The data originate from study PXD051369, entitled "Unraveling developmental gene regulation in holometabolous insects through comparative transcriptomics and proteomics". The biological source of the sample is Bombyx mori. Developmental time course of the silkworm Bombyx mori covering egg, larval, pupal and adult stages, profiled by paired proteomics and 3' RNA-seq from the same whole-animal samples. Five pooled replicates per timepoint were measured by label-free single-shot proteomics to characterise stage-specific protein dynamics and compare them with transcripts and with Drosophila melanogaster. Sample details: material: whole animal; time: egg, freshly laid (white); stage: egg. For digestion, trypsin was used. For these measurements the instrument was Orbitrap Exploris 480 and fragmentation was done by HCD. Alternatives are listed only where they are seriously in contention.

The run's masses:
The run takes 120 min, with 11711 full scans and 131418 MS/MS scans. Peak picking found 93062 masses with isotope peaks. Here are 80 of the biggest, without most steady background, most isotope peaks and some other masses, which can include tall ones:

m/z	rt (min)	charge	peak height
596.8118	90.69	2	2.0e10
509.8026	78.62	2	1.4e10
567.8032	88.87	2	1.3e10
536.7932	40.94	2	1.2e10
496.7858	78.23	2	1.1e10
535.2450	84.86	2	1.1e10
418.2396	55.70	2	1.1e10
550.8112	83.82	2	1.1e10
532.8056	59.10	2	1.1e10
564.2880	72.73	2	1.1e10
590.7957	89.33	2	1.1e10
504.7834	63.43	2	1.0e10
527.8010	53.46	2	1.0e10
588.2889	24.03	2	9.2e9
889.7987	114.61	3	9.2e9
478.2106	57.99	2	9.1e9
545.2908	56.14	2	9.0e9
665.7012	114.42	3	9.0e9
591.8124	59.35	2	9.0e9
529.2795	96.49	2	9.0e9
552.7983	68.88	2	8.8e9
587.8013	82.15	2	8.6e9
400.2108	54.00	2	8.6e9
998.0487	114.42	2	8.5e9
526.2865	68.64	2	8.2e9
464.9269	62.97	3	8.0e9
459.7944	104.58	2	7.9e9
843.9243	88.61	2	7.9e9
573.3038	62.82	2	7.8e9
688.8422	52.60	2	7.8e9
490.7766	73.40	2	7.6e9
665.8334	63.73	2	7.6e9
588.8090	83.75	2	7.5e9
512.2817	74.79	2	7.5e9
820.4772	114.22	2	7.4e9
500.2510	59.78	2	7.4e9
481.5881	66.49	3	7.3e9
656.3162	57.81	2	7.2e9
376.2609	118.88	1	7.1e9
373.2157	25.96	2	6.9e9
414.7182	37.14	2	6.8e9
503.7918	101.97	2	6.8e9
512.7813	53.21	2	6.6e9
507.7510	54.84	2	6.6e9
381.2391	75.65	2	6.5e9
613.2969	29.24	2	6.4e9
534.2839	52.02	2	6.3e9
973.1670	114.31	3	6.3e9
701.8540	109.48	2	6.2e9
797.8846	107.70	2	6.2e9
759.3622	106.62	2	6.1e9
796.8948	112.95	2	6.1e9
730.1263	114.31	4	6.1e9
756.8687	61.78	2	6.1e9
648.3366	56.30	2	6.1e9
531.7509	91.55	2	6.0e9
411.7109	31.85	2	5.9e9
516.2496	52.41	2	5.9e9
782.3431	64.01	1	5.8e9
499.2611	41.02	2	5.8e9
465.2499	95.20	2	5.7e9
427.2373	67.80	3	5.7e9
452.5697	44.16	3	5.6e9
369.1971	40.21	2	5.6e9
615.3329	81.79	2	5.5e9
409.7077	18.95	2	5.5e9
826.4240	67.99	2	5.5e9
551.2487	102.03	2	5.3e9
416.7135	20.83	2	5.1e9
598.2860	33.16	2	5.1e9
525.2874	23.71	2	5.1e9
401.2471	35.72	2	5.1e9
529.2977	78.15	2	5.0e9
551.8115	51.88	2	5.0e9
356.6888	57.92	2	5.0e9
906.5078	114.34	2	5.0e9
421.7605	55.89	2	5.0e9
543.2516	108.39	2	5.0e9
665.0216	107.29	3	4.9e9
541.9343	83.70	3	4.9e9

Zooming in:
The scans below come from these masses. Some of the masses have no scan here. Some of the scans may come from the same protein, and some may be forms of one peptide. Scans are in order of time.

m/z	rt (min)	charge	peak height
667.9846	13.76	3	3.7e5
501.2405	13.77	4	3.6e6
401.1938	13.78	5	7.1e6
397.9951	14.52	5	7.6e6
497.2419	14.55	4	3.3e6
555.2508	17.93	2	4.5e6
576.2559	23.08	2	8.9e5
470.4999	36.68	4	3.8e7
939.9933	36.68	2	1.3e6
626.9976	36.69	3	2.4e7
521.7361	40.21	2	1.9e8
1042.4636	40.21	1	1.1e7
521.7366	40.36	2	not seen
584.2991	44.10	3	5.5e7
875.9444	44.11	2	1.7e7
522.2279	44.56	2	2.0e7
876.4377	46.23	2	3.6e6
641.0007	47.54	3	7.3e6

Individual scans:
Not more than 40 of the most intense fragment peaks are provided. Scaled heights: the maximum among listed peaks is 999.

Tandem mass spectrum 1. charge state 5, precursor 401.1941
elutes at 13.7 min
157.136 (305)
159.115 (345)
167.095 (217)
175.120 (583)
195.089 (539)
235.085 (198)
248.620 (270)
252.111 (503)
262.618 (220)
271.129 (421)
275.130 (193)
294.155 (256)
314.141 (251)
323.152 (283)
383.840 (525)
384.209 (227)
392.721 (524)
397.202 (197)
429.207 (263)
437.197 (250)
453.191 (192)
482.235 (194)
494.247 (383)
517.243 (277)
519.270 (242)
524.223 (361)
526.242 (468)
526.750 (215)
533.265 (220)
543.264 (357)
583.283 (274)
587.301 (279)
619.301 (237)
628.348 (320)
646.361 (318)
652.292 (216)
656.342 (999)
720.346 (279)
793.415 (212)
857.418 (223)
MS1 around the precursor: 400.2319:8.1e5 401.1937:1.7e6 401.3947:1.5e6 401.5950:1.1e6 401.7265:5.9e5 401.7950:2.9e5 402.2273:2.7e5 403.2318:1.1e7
Likeliest peptide: IANHNSQSVGHHHTSTM(+15.99)K
Conf.: high, 90%
Protein: Vitelline membrane protein P90 (vmp90, R4I4E8)
Explained peaks: 294.155 -> y2; 482.235 -> y4; 583.283 -> y5; 720.346 -> y6; 429.207 -> y7(2+); 619.301 -> y11(2+); 656.342 -> y6-64; 517.243 -> y9-18(2+); 587.301 -> y11-64(2+); 157.136 -> a2

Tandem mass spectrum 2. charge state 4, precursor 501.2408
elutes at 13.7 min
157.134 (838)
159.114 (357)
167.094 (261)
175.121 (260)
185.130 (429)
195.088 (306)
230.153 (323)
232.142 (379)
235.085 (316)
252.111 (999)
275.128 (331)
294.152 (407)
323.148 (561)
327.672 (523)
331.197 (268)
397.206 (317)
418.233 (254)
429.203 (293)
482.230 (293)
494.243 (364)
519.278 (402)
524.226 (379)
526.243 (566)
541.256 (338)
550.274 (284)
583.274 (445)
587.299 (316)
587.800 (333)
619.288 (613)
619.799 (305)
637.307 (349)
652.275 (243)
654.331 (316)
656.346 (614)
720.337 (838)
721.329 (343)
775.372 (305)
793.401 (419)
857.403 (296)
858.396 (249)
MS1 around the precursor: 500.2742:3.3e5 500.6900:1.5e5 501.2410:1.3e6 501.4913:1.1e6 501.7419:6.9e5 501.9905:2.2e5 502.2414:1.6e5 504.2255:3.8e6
Same neutral mass as scan 1, in a different charge state and at about the same time. The peaks in common include that scan's y2, y4, y5, y6, y7(2+) and y11(2+).
Likeliest peptide: IANHNSQSVGHHHTSTM(+15.99)K
Conf.: very high, 99%
Protein: Vitelline membrane protein P90 (vmp90, R4I4E8)
Explained peaks: 294.152 -> y2; 482.230 -> y4; 583.274 -> y5; 720.337 -> y6; 857.403 -> y7; 429.203 -> y7(2+); 526.243 -> y9(2+); 619.288 -> y11(2+); 185.130 -> b2; 550.274 -> b5; 637.307 -> b6; 230.153 -> y2-64; 331.197 -> y3-64; 418.233 -> y4-64; 519.278 -> y5-64; 793.401 -> y7-64; 397.206 -> y7-64(2+); 494.243 -> y9-64(2+); 587.299 -> y11-64(2+); 157.134 -> a2; 323.148 -> internal-ANH; 587.800 -> y11-64(2+)+i

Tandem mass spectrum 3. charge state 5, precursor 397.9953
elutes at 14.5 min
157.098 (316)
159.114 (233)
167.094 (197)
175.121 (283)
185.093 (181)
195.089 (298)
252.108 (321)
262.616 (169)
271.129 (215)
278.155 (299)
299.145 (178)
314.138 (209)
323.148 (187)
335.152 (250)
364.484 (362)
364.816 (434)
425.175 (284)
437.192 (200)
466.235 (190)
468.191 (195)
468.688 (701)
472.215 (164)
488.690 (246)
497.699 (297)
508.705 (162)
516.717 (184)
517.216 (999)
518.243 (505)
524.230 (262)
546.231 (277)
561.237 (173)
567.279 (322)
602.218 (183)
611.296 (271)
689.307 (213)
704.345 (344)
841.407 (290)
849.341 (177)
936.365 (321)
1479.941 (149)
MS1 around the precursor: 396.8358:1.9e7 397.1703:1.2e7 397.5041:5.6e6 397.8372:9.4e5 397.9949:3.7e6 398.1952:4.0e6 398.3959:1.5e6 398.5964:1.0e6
Compared with scan 2, the neutral mass is about 15.99 Da lighter. Shifted by that mass: scan 2's y2 to 278.155, y4 to 466.235, y5 to 567.279, y6 to 704.345, y7 to 841.407.
Likeliest peptide: IANHNSQSVGHHHTSTMK
Conf.: high, 90%
Protein: Vitelline membrane protein P90 (vmp90, R4I4E8)
Explained peaks: 278.155 -> y2; 466.235 -> y4; 567.279 -> y5; 704.345 -> y6; 841.407 -> y7; 518.243 -> y9(2+); 611.296 -> y11(2+)

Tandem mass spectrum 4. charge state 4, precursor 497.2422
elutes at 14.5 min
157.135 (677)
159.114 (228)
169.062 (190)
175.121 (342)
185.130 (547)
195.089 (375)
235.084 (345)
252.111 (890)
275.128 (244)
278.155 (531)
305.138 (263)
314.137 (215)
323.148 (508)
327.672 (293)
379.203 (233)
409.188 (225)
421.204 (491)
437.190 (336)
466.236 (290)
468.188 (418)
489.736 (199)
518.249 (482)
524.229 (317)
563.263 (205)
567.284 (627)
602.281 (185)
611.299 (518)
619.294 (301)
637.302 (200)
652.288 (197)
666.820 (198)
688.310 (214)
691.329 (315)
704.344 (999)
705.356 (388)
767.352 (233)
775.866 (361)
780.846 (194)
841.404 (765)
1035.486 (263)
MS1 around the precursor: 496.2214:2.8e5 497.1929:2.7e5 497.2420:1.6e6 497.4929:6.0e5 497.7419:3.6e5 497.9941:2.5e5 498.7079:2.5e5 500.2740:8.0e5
The same neutral mass as scan 3, in a different charge state and at about the same time. Recurring here: that scan's y2, y4, y5, y6, y7, y9(2+) and y11(2+).
Likeliest peptide: IANHNSQSVGHHHTSTMK
Conf.: very high, 99%
Protein: Vitelline membrane protein P90 (vmp90, R4I4E8)
Explained peaks: 278.155 -> y2; 379.203 -> y3; 466.236 -> y4; 567.284 -> y5; 704.344 -> y6; 841.404 -> y7; 421.204 -> y7(2+); 489.736 -> y8(2+); 1035.486 -> y9; 518.249 -> y9(2+); 611.299 -> y11(2+); 775.866 -> y14(2+); 563.263 -> y15(3+); 185.130 -> b2; 666.820 -> y12-17(2+); 767.352 -> y14-17(2+); 619.294 -> b6-18; 157.135 -> a2; 195.089 -> internal-GH; 252.111 -> internal-NH; 275.128 -> internal-HH; 323.148 -> internal-ANH; 437.190 -> internal-ANHN

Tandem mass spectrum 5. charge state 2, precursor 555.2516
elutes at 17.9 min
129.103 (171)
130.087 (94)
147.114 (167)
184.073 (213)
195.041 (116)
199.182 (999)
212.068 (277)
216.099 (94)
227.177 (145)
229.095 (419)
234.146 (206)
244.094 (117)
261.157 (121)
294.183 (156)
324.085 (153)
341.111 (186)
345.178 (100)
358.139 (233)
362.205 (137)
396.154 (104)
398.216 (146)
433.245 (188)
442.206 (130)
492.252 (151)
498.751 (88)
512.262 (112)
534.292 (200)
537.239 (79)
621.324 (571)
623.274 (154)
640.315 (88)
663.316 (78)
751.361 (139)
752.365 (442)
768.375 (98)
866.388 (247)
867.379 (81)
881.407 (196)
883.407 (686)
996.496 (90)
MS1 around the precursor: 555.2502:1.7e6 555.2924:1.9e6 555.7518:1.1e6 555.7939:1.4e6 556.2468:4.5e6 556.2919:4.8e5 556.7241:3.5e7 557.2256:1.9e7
Likeliest peptide: NNEMSTAQSK
Conf.: very high, 99%
Protein: Vitelline membrane protein P90 (vmp90, R4I4E8)
Explained peaks: 147.114 -> y1; 234.146 -> y2; 362.205 -> y3; 433.245 -> y4; 534.292 -> y5; 621.324 -> y6; 752.365 -> y7; 881.407 -> y8; 229.095 -> b2; 358.139 -> b3; 129.103 -> y1-18; 130.087 -> y1-17; 345.178 -> y3-17; 212.068 -> b2-17; 341.111 -> b3-17; 216.099 -> internal-QS; 244.094 -> internal-NE
Probable co-eluting peptide: LIDQQNHNK (2+), giving 227.177 -> b2; 261.157 -> y2; 398.216 -> y3; 512.262 -> y4; 768.375 -> y6; 883.407 -> y7; 996.496 -> y8

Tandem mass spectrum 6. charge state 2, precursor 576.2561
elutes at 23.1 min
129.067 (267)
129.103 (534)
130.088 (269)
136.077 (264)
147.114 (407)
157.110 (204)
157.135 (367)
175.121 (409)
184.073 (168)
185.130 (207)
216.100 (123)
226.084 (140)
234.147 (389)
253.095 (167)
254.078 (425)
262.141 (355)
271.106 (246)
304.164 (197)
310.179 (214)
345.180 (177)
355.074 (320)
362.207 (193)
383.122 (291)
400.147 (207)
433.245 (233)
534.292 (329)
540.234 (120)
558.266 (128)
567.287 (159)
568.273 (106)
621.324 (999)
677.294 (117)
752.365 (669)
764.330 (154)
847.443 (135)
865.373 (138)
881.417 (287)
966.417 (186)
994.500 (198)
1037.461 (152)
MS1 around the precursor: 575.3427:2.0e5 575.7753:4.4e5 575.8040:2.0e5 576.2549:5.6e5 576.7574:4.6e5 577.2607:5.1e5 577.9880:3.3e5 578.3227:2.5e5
Against scan 5, the neutral mass is about 42.01 Da heavier. Shared peaks include scan 5's y1, y2, y3, y4, y5, y6, y7 and y8. Shifted by that mass: scan 5's b2 to 271.106, b3 to 400.147.
Likeliest peptide: (+42.01)-NNEMSTAQSK
Conf.: moderate, 70%
Protein: Vitelline membrane protein P90 (vmp90, R4I4E8), if the peptide is right
Explained peaks: 147.114 -> y1; 234.147 -> y2; 362.207 -> y3; 433.245 -> y4; 534.292 -> y5; 621.324 -> y6; 752.365 -> y7; 881.417 -> y8; 271.106 -> b2; 400.147 -> b3; 129.103 -> y1-18; 130.088 -> y1-17; 345.180 -> y3-17; 253.095 -> b2-18; 254.078 -> b2-17; 383.122 -> b3-17; 129.067 -> a1; 216.100 -> internal-QS

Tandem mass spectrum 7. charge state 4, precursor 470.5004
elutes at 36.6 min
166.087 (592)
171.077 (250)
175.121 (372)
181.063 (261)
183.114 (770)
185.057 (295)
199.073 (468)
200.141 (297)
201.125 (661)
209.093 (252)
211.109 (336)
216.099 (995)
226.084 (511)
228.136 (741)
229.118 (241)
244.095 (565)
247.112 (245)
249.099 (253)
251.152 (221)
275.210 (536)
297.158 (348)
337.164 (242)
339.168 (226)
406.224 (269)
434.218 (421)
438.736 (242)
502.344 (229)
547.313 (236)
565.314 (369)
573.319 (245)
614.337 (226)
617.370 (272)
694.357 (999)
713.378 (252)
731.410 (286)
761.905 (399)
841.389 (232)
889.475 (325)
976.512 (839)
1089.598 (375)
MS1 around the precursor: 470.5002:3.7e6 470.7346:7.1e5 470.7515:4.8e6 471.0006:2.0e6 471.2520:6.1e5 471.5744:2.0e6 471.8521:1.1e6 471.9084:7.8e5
Likeliest peptide: INEPAQHLSGTNDNIKK
Conf.: very high, 99%
Protein: Vitelline membrane protein P90 (vmp90, R4I4E8)
Explained peaks: 275.210 -> y2; 502.344 -> y4; 617.370 -> y5; 731.410 -> y6; 889.475 -> y8; 297.158 -> y8(3+); 976.512 -> y9; 1089.598 -> y10; 713.378 -> y13(2+); 761.905 -> y14(2+); 228.136 -> b2; 211.109 -> b2-17; 339.168 -> b3-18; 200.141 -> a2; 337.164 -> internal-AQH; 434.218 -> internal-PAQH

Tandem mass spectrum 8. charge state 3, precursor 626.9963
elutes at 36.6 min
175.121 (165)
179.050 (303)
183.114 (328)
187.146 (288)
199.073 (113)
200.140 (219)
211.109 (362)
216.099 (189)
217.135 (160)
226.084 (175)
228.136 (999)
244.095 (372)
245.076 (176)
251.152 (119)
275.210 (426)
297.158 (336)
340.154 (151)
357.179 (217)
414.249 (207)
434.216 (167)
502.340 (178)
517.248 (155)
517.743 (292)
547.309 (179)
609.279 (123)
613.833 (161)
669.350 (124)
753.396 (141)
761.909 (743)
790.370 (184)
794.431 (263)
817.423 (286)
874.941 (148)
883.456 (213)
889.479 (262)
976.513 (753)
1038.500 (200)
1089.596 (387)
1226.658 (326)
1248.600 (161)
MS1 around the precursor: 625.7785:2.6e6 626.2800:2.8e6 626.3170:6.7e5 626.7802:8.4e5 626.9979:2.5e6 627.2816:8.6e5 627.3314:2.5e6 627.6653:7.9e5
Same neutral mass as scan 7, in a different charge state and at about the same time. The peaks in common include that scan's b2, y2, y4, y8, y9, y10 and y14(2+).
Likeliest peptide: INEPAQHLSGTNDNIKK
Conf.: very high, 99%
Protein: Vitelline membrane protein P90 (vmp90, R4I4E8)
Explained peaks: 275.210 -> y2; 502.340 -> y4; 889.479 -> y8; 976.513 -> y9; 1089.596 -> y10; 1226.658 -> y11; 613.833 -> y11(2+); 761.909 -> y14(2+); 883.456 -> y16(2+); 228.136 -> b2; 357.179 -> b3; 669.350 -> y12-17(2+); 753.396 -> y14-17(2+); 817.423 -> y15-18(2+); 874.941 -> y16-17(2+); 211.109 -> b2-17; 340.154 -> b3-17; 200.140 -> a2; 216.099 -> internal-TN; 226.084 -> internal-NE-18; 244.095 -> internal-NE; 251.152 -> internal-HL; 297.158 -> internal-PAQ; 434.216 -> internal-PAQH

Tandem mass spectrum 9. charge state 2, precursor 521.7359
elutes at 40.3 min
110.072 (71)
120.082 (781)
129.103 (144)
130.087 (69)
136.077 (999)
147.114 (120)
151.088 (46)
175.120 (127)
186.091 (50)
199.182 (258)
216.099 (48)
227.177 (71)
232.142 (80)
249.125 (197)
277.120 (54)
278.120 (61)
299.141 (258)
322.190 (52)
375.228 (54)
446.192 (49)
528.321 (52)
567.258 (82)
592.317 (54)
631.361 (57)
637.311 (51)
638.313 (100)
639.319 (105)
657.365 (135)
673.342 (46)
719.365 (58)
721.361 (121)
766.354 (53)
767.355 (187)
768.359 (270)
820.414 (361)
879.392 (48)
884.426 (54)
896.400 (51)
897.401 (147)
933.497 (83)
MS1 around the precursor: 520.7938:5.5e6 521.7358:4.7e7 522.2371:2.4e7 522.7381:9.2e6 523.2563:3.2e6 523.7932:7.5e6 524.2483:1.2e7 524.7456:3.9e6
Likeliest peptide: FEESNNFR
Conf.: high, 95%
Protein: Vitelline membrane protein P90 (vmp90, R4I4E8)
Explained peaks: 175.120 -> y1; 322.190 -> y2; 637.311 -> y5; 766.354 -> y6; 277.120 -> b2; 249.125 -> a2; 120.082 -> imm F

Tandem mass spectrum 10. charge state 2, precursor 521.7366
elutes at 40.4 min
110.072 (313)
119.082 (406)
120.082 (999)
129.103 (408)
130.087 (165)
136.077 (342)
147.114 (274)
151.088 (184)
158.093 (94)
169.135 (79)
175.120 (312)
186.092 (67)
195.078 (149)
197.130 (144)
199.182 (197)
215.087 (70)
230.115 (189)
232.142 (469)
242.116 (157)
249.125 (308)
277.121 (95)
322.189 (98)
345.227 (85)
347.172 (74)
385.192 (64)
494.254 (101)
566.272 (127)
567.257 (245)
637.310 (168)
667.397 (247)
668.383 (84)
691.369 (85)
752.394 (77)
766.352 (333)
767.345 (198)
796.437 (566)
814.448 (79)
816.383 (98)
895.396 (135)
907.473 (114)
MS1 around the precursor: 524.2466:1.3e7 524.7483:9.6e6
The same precursor as scan 9 and at about the same time. Shared peaks include scan 9's b2, y1, y2, y5 and y6.
Likeliest peptide: FEESNNFR
Conf.: very high, 99%
Protein: Vitelline membrane protein P90 (vmp90, R4I4E8)
Explained peaks: 175.120 -> y1; 322.189 -> y2; 637.310 -> y5; 766.352 -> y6; 895.396 -> y7; 277.121 -> b2; 158.093 -> y1-17; 249.125 -> a2; 120.082 -> imm F

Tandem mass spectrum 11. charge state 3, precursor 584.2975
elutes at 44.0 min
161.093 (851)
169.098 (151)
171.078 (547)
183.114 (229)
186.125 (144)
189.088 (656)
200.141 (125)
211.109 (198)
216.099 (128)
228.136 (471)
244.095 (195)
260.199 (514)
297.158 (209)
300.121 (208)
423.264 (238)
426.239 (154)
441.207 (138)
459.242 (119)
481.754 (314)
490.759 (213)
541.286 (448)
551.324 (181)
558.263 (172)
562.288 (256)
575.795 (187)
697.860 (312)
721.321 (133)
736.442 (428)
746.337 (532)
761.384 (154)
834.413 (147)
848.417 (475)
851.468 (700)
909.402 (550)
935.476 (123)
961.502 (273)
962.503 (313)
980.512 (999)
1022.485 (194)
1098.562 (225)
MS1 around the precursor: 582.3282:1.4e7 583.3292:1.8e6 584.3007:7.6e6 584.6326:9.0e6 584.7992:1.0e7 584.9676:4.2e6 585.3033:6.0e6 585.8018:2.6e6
Relative to scan 8, the neutral mass is about 128.10 Da lighter. Shared peaks include scan 8's b2. Moved by the same mass, divided by the ion's charge: that scan's y8 to 761.384 (y7 here), y9 to 848.417 (y8 here), y10 to 961.502 (y9 here), y11 to 1098.562 (y10 here), y14(2+) to 697.860 (y13(2+) here).
Likeliest peptide: INEPAQHLSGTNDNIK
Conf.: high, 90%
Protein: Vitelline membrane protein P90 (vmp90, R4I4E8)
Explained peaks: 260.199 -> y2; 761.384 -> y7; 848.417 -> y8; 961.502 -> y9; 1098.562 -> y10; 697.860 -> y13(2+); 228.136 -> b2; 211.109 -> b2-17; 200.141 -> a2; 297.158 -> internal-PAQ; 962.503 -> y9+i

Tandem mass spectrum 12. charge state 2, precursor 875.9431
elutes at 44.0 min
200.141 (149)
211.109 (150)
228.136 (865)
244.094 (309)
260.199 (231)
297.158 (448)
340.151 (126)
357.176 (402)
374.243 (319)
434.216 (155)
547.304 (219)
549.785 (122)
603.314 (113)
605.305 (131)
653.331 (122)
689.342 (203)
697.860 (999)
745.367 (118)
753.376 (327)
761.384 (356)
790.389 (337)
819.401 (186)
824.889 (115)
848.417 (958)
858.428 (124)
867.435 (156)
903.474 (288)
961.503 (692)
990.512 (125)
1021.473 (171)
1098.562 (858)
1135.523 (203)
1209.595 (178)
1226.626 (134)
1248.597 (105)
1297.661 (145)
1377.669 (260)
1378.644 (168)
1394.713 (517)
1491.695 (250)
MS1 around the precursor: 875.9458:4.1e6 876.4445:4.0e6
The same neutral mass as scan 11, in a different charge state and at about the same time. Recurring here: scan 11's b2, y2, y7, y8, y9, y10 and y13(2+).
Likeliest peptide: INEPAQHLSGTNDNIK
Conf.: very high, 99%
Protein: Vitelline membrane protein P90 (vmp90, R4I4E8)
Explained peaks: 260.199 -> y2; 374.243 -> y3; 603.314 -> y5; 761.384 -> y7; 848.417 -> y8; 961.503 -> y9; 1098.562 -> y10; 549.785 -> y10(2+); 1226.626 -> y11; 1297.661 -> y12; 1394.713 -> y13; 697.860 -> y13(2+); 819.401 -> y15(2+); 228.136 -> b2; 357.176 -> b3; 653.331 -> b6; 790.389 -> b7; 903.474 -> b8; 990.512 -> b9; 1491.695 -> b14; 1209.595 -> y11-17; 605.305 -> y11-17(2+); 689.342 -> y13-17(2+); 753.376 -> y14-18(2+); 211.109 -> b2-17; 340.151 -> b3-17; 200.141 -> a2; 867.435 -> precursor-17(2+); 244.094 -> internal-NE; 297.158 -> internal-PAQ; 434.216 -> internal-PAQH; 547.304 -> internal-PAQHL

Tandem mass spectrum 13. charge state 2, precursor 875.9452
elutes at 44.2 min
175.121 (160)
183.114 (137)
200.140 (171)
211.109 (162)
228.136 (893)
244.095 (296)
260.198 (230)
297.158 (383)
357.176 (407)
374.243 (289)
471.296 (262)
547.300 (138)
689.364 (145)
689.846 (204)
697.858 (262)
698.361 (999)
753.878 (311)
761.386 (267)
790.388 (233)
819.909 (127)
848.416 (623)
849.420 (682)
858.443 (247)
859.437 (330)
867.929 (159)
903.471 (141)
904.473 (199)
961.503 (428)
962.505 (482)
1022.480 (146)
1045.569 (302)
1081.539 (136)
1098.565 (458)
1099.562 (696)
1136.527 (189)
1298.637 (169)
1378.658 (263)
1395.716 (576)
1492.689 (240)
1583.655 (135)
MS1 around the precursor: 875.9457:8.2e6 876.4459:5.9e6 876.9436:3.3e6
Same precursor as scan 12 and at about the same time. Shared peaks include scan 12's b8, y2, y3, y7, y8, y9, y10 and y13(2+).
Likeliest peptide: INEPAQHLSGTNDNIK
Conf.: very high, 99%
Protein: Vitelline membrane protein P90 (vmp90, R4I4E8)
Explained peaks: 260.198 -> y2; 374.243 -> y3; 761.386 -> y7; 848.416 -> y8; 961.503 -> y9; 1098.565 -> y10; 697.858 -> y13(2+); 228.136 -> b2; 357.176 -> b3; 790.388 -> b7; 903.471 -> b8; 1081.539 -> y10-17; 753.878 -> y14-17(2+); 211.109 -> b2-17; 200.140 -> a2; 297.158 -> internal-PAQ; 547.300 -> internal-PAQHL; 962.505 -> y9+i

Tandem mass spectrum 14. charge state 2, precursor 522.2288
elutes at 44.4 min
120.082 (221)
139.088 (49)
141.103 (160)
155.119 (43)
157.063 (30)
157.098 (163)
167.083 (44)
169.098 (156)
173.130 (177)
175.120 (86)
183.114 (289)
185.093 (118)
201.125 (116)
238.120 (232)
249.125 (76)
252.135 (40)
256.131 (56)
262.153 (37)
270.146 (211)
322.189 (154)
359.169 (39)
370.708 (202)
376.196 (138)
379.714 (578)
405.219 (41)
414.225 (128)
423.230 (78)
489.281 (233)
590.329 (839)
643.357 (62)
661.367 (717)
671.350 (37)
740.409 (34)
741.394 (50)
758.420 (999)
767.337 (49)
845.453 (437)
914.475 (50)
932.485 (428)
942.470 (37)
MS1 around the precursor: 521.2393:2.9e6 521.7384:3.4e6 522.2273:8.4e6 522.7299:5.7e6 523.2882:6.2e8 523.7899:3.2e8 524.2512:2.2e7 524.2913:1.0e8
Likeliest peptide: FEESNN(+0.98)FR
Conf.: very low, 20%
Other candidates: FEESN(+0.98)NFR (very low, 10%)
Protein: Vitelline membrane protein P90 (vmp90, R4I4E8), if the peptide is right
Explained peaks, taking the likeliest candidate: 175.120 -> y1; 322.189 -> y2; 767.337 -> y6; 249.125 -> a2; 120.082 -> imm F

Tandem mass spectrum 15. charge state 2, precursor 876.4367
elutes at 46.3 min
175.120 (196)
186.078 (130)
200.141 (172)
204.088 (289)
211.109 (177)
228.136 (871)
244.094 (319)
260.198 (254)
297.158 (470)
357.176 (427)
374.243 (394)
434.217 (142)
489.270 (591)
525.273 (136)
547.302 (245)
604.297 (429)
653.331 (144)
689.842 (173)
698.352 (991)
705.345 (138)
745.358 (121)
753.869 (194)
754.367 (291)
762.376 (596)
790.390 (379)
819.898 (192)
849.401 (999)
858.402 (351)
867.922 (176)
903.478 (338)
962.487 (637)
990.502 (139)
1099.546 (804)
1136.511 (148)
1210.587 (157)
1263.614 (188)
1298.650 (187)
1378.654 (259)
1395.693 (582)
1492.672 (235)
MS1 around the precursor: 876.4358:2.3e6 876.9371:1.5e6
Against scan 13, this peptide measures about 0.98 Da heavier. Shared peaks include that scan's b2, b3, b7, b8, y2 and y3. Moved by the same mass, divided by the ion's charge: scan 13's y7 to 762.376, y8 to 849.401, y9 to 962.487, y10 to 1099.546, y13(2+) to 698.352.
Likeliest peptide: INEPAQHLSGTN(+0.98)DNIK
Conf.: very high, 99%
Protein: Vitelline membrane protein P90 (vmp90, R4I4E8)
Explained peaks: 260.198 -> y2; 374.243 -> y3; 489.270 -> y4; 604.297 -> y5; 705.345 -> y6; 762.376 -> y7; 849.401 -> y8; 962.487 -> y9; 1099.546 -> y10; 1298.650 -> y12; 1395.693 -> y13; 698.352 -> y13(2+); 819.898 -> y15(2+); 228.136 -> b2; 357.176 -> b3; 525.273 -> b5; 653.331 -> b6; 790.390 -> b7; 903.478 -> b8; 990.502 -> b9; 1263.614 -> b12; 1492.672 -> b14; 1210.587 -> y11-17; 1378.654 -> y13-17; 689.842 -> y13-17(2+); 753.869 -> y14-18(2+); 754.367 -> y14-17(2+); 211.109 -> b2-17; 200.141 -> a2; 867.922 -> precursor-17(2+); 244.094 -> internal-NE; 297.158 -> internal-PAQ; 434.217 -> internal-PAQH; 547.302 -> internal-PAQHL

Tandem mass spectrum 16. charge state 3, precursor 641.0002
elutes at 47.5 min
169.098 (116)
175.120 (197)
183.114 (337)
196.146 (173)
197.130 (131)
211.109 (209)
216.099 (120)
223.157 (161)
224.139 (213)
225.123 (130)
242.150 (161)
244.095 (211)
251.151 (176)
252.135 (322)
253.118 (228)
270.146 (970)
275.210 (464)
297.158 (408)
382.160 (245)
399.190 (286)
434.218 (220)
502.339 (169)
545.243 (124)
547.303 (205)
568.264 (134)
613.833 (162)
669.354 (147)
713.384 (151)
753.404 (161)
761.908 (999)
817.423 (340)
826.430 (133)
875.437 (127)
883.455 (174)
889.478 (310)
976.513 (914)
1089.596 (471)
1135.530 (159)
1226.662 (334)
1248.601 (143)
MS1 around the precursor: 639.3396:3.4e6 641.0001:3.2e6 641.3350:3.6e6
Relative to scan 7, the neutral mass is about 42.01 Da heavier. The peaks in common include scan 7's y2, y4, y8, y9, y10, y13(2+) and y14(2+). Shifted by that mass: scan 7's b2 to 270.146.
Likeliest peptide: (+42.01)-INEPAQHLSGTNDNIKK
Conf.: low, 60%
Protein: Vitelline membrane protein P90 (vmp90, R4I4E8), if the peptide is right
Explained peaks: 275.210 -> y2; 502.339 -> y4; 889.478 -> y8; 976.513 -> y9; 1089.596 -> y10; 1226.662 -> y11; 613.833 -> y11(2+); 713.384 -> y13(2+); 761.908 -> y14(2+); 826.430 -> y15(2+); 883.455 -> y16(2+); 270.146 -> b2; 399.190 -> b3; 669.354 -> y12-17(2+); 817.423 -> y15-18(2+); 252.135 -> b2-18; 253.118 -> b2-17; 382.160 -> b3-17; 242.150 -> a2; 169.098 -> internal-PA; 216.099 -> internal-TN; 223.157 -> internal-HL-28; 244.095 -> internal-NE; 251.151 -> internal-HL; 297.158 -> internal-PAQ; 434.218 -> internal-PAQH; 547.303 -> internal-PAQHL

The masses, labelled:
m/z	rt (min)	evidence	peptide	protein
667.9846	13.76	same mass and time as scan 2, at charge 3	IANHNSQSVGHHHTSTM(+15.99)K	vmp90
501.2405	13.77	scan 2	IANHNSQSVGHHHTSTM(+15.99)K	vmp90
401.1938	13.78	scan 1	IANHNSQSVGHHHTSTM(+15.99)K	vmp90
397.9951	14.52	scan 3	IANHNSQSVGHHHTSTMK	vmp90
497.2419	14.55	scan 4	IANHNSQSVGHHHTSTMK	vmp90
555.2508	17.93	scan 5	NNEMSTAQSK	vmp90
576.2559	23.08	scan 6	(+42.01)-NNEMSTAQSK (uncertain)	vmp90, if the peptide is right
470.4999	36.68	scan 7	INEPAQHLSGTNDNIKK	vmp90
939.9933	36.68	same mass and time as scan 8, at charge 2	INEPAQHLSGTNDNIKK	vmp90
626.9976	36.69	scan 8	INEPAQHLSGTNDNIKK	vmp90
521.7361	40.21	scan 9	FEESNNFR	vmp90
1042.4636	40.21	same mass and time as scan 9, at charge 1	FEESNNFR	vmp90
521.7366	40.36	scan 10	FEESNNFR	vmp90
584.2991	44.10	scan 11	INEPAQHLSGTNDNIK	vmp90
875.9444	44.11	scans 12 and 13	INEPAQHLSGTNDNIK	vmp90
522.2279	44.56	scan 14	FEESNN(+0.98)FR (only a guess)	vmp90, if the peptide is right
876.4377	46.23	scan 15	INEPAQHLSGTN(+0.98)DNIK	vmp90
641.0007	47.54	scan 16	(+42.01)-INEPAQHLSGTNDNIKK (uncertain)	vmp90, if the peptide is right

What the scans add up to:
- Scans 1, 2, 3, 4, 5, 7, 8, 9, 10, 11, 12, 13 and 15: 5 peptides of Vitelline membrane protein P90 (vmp90, R4I4E8). These scans cover residues 491-507 and 515-550 of its 719 residues. Scans 6, 14 and 16 may belong here too.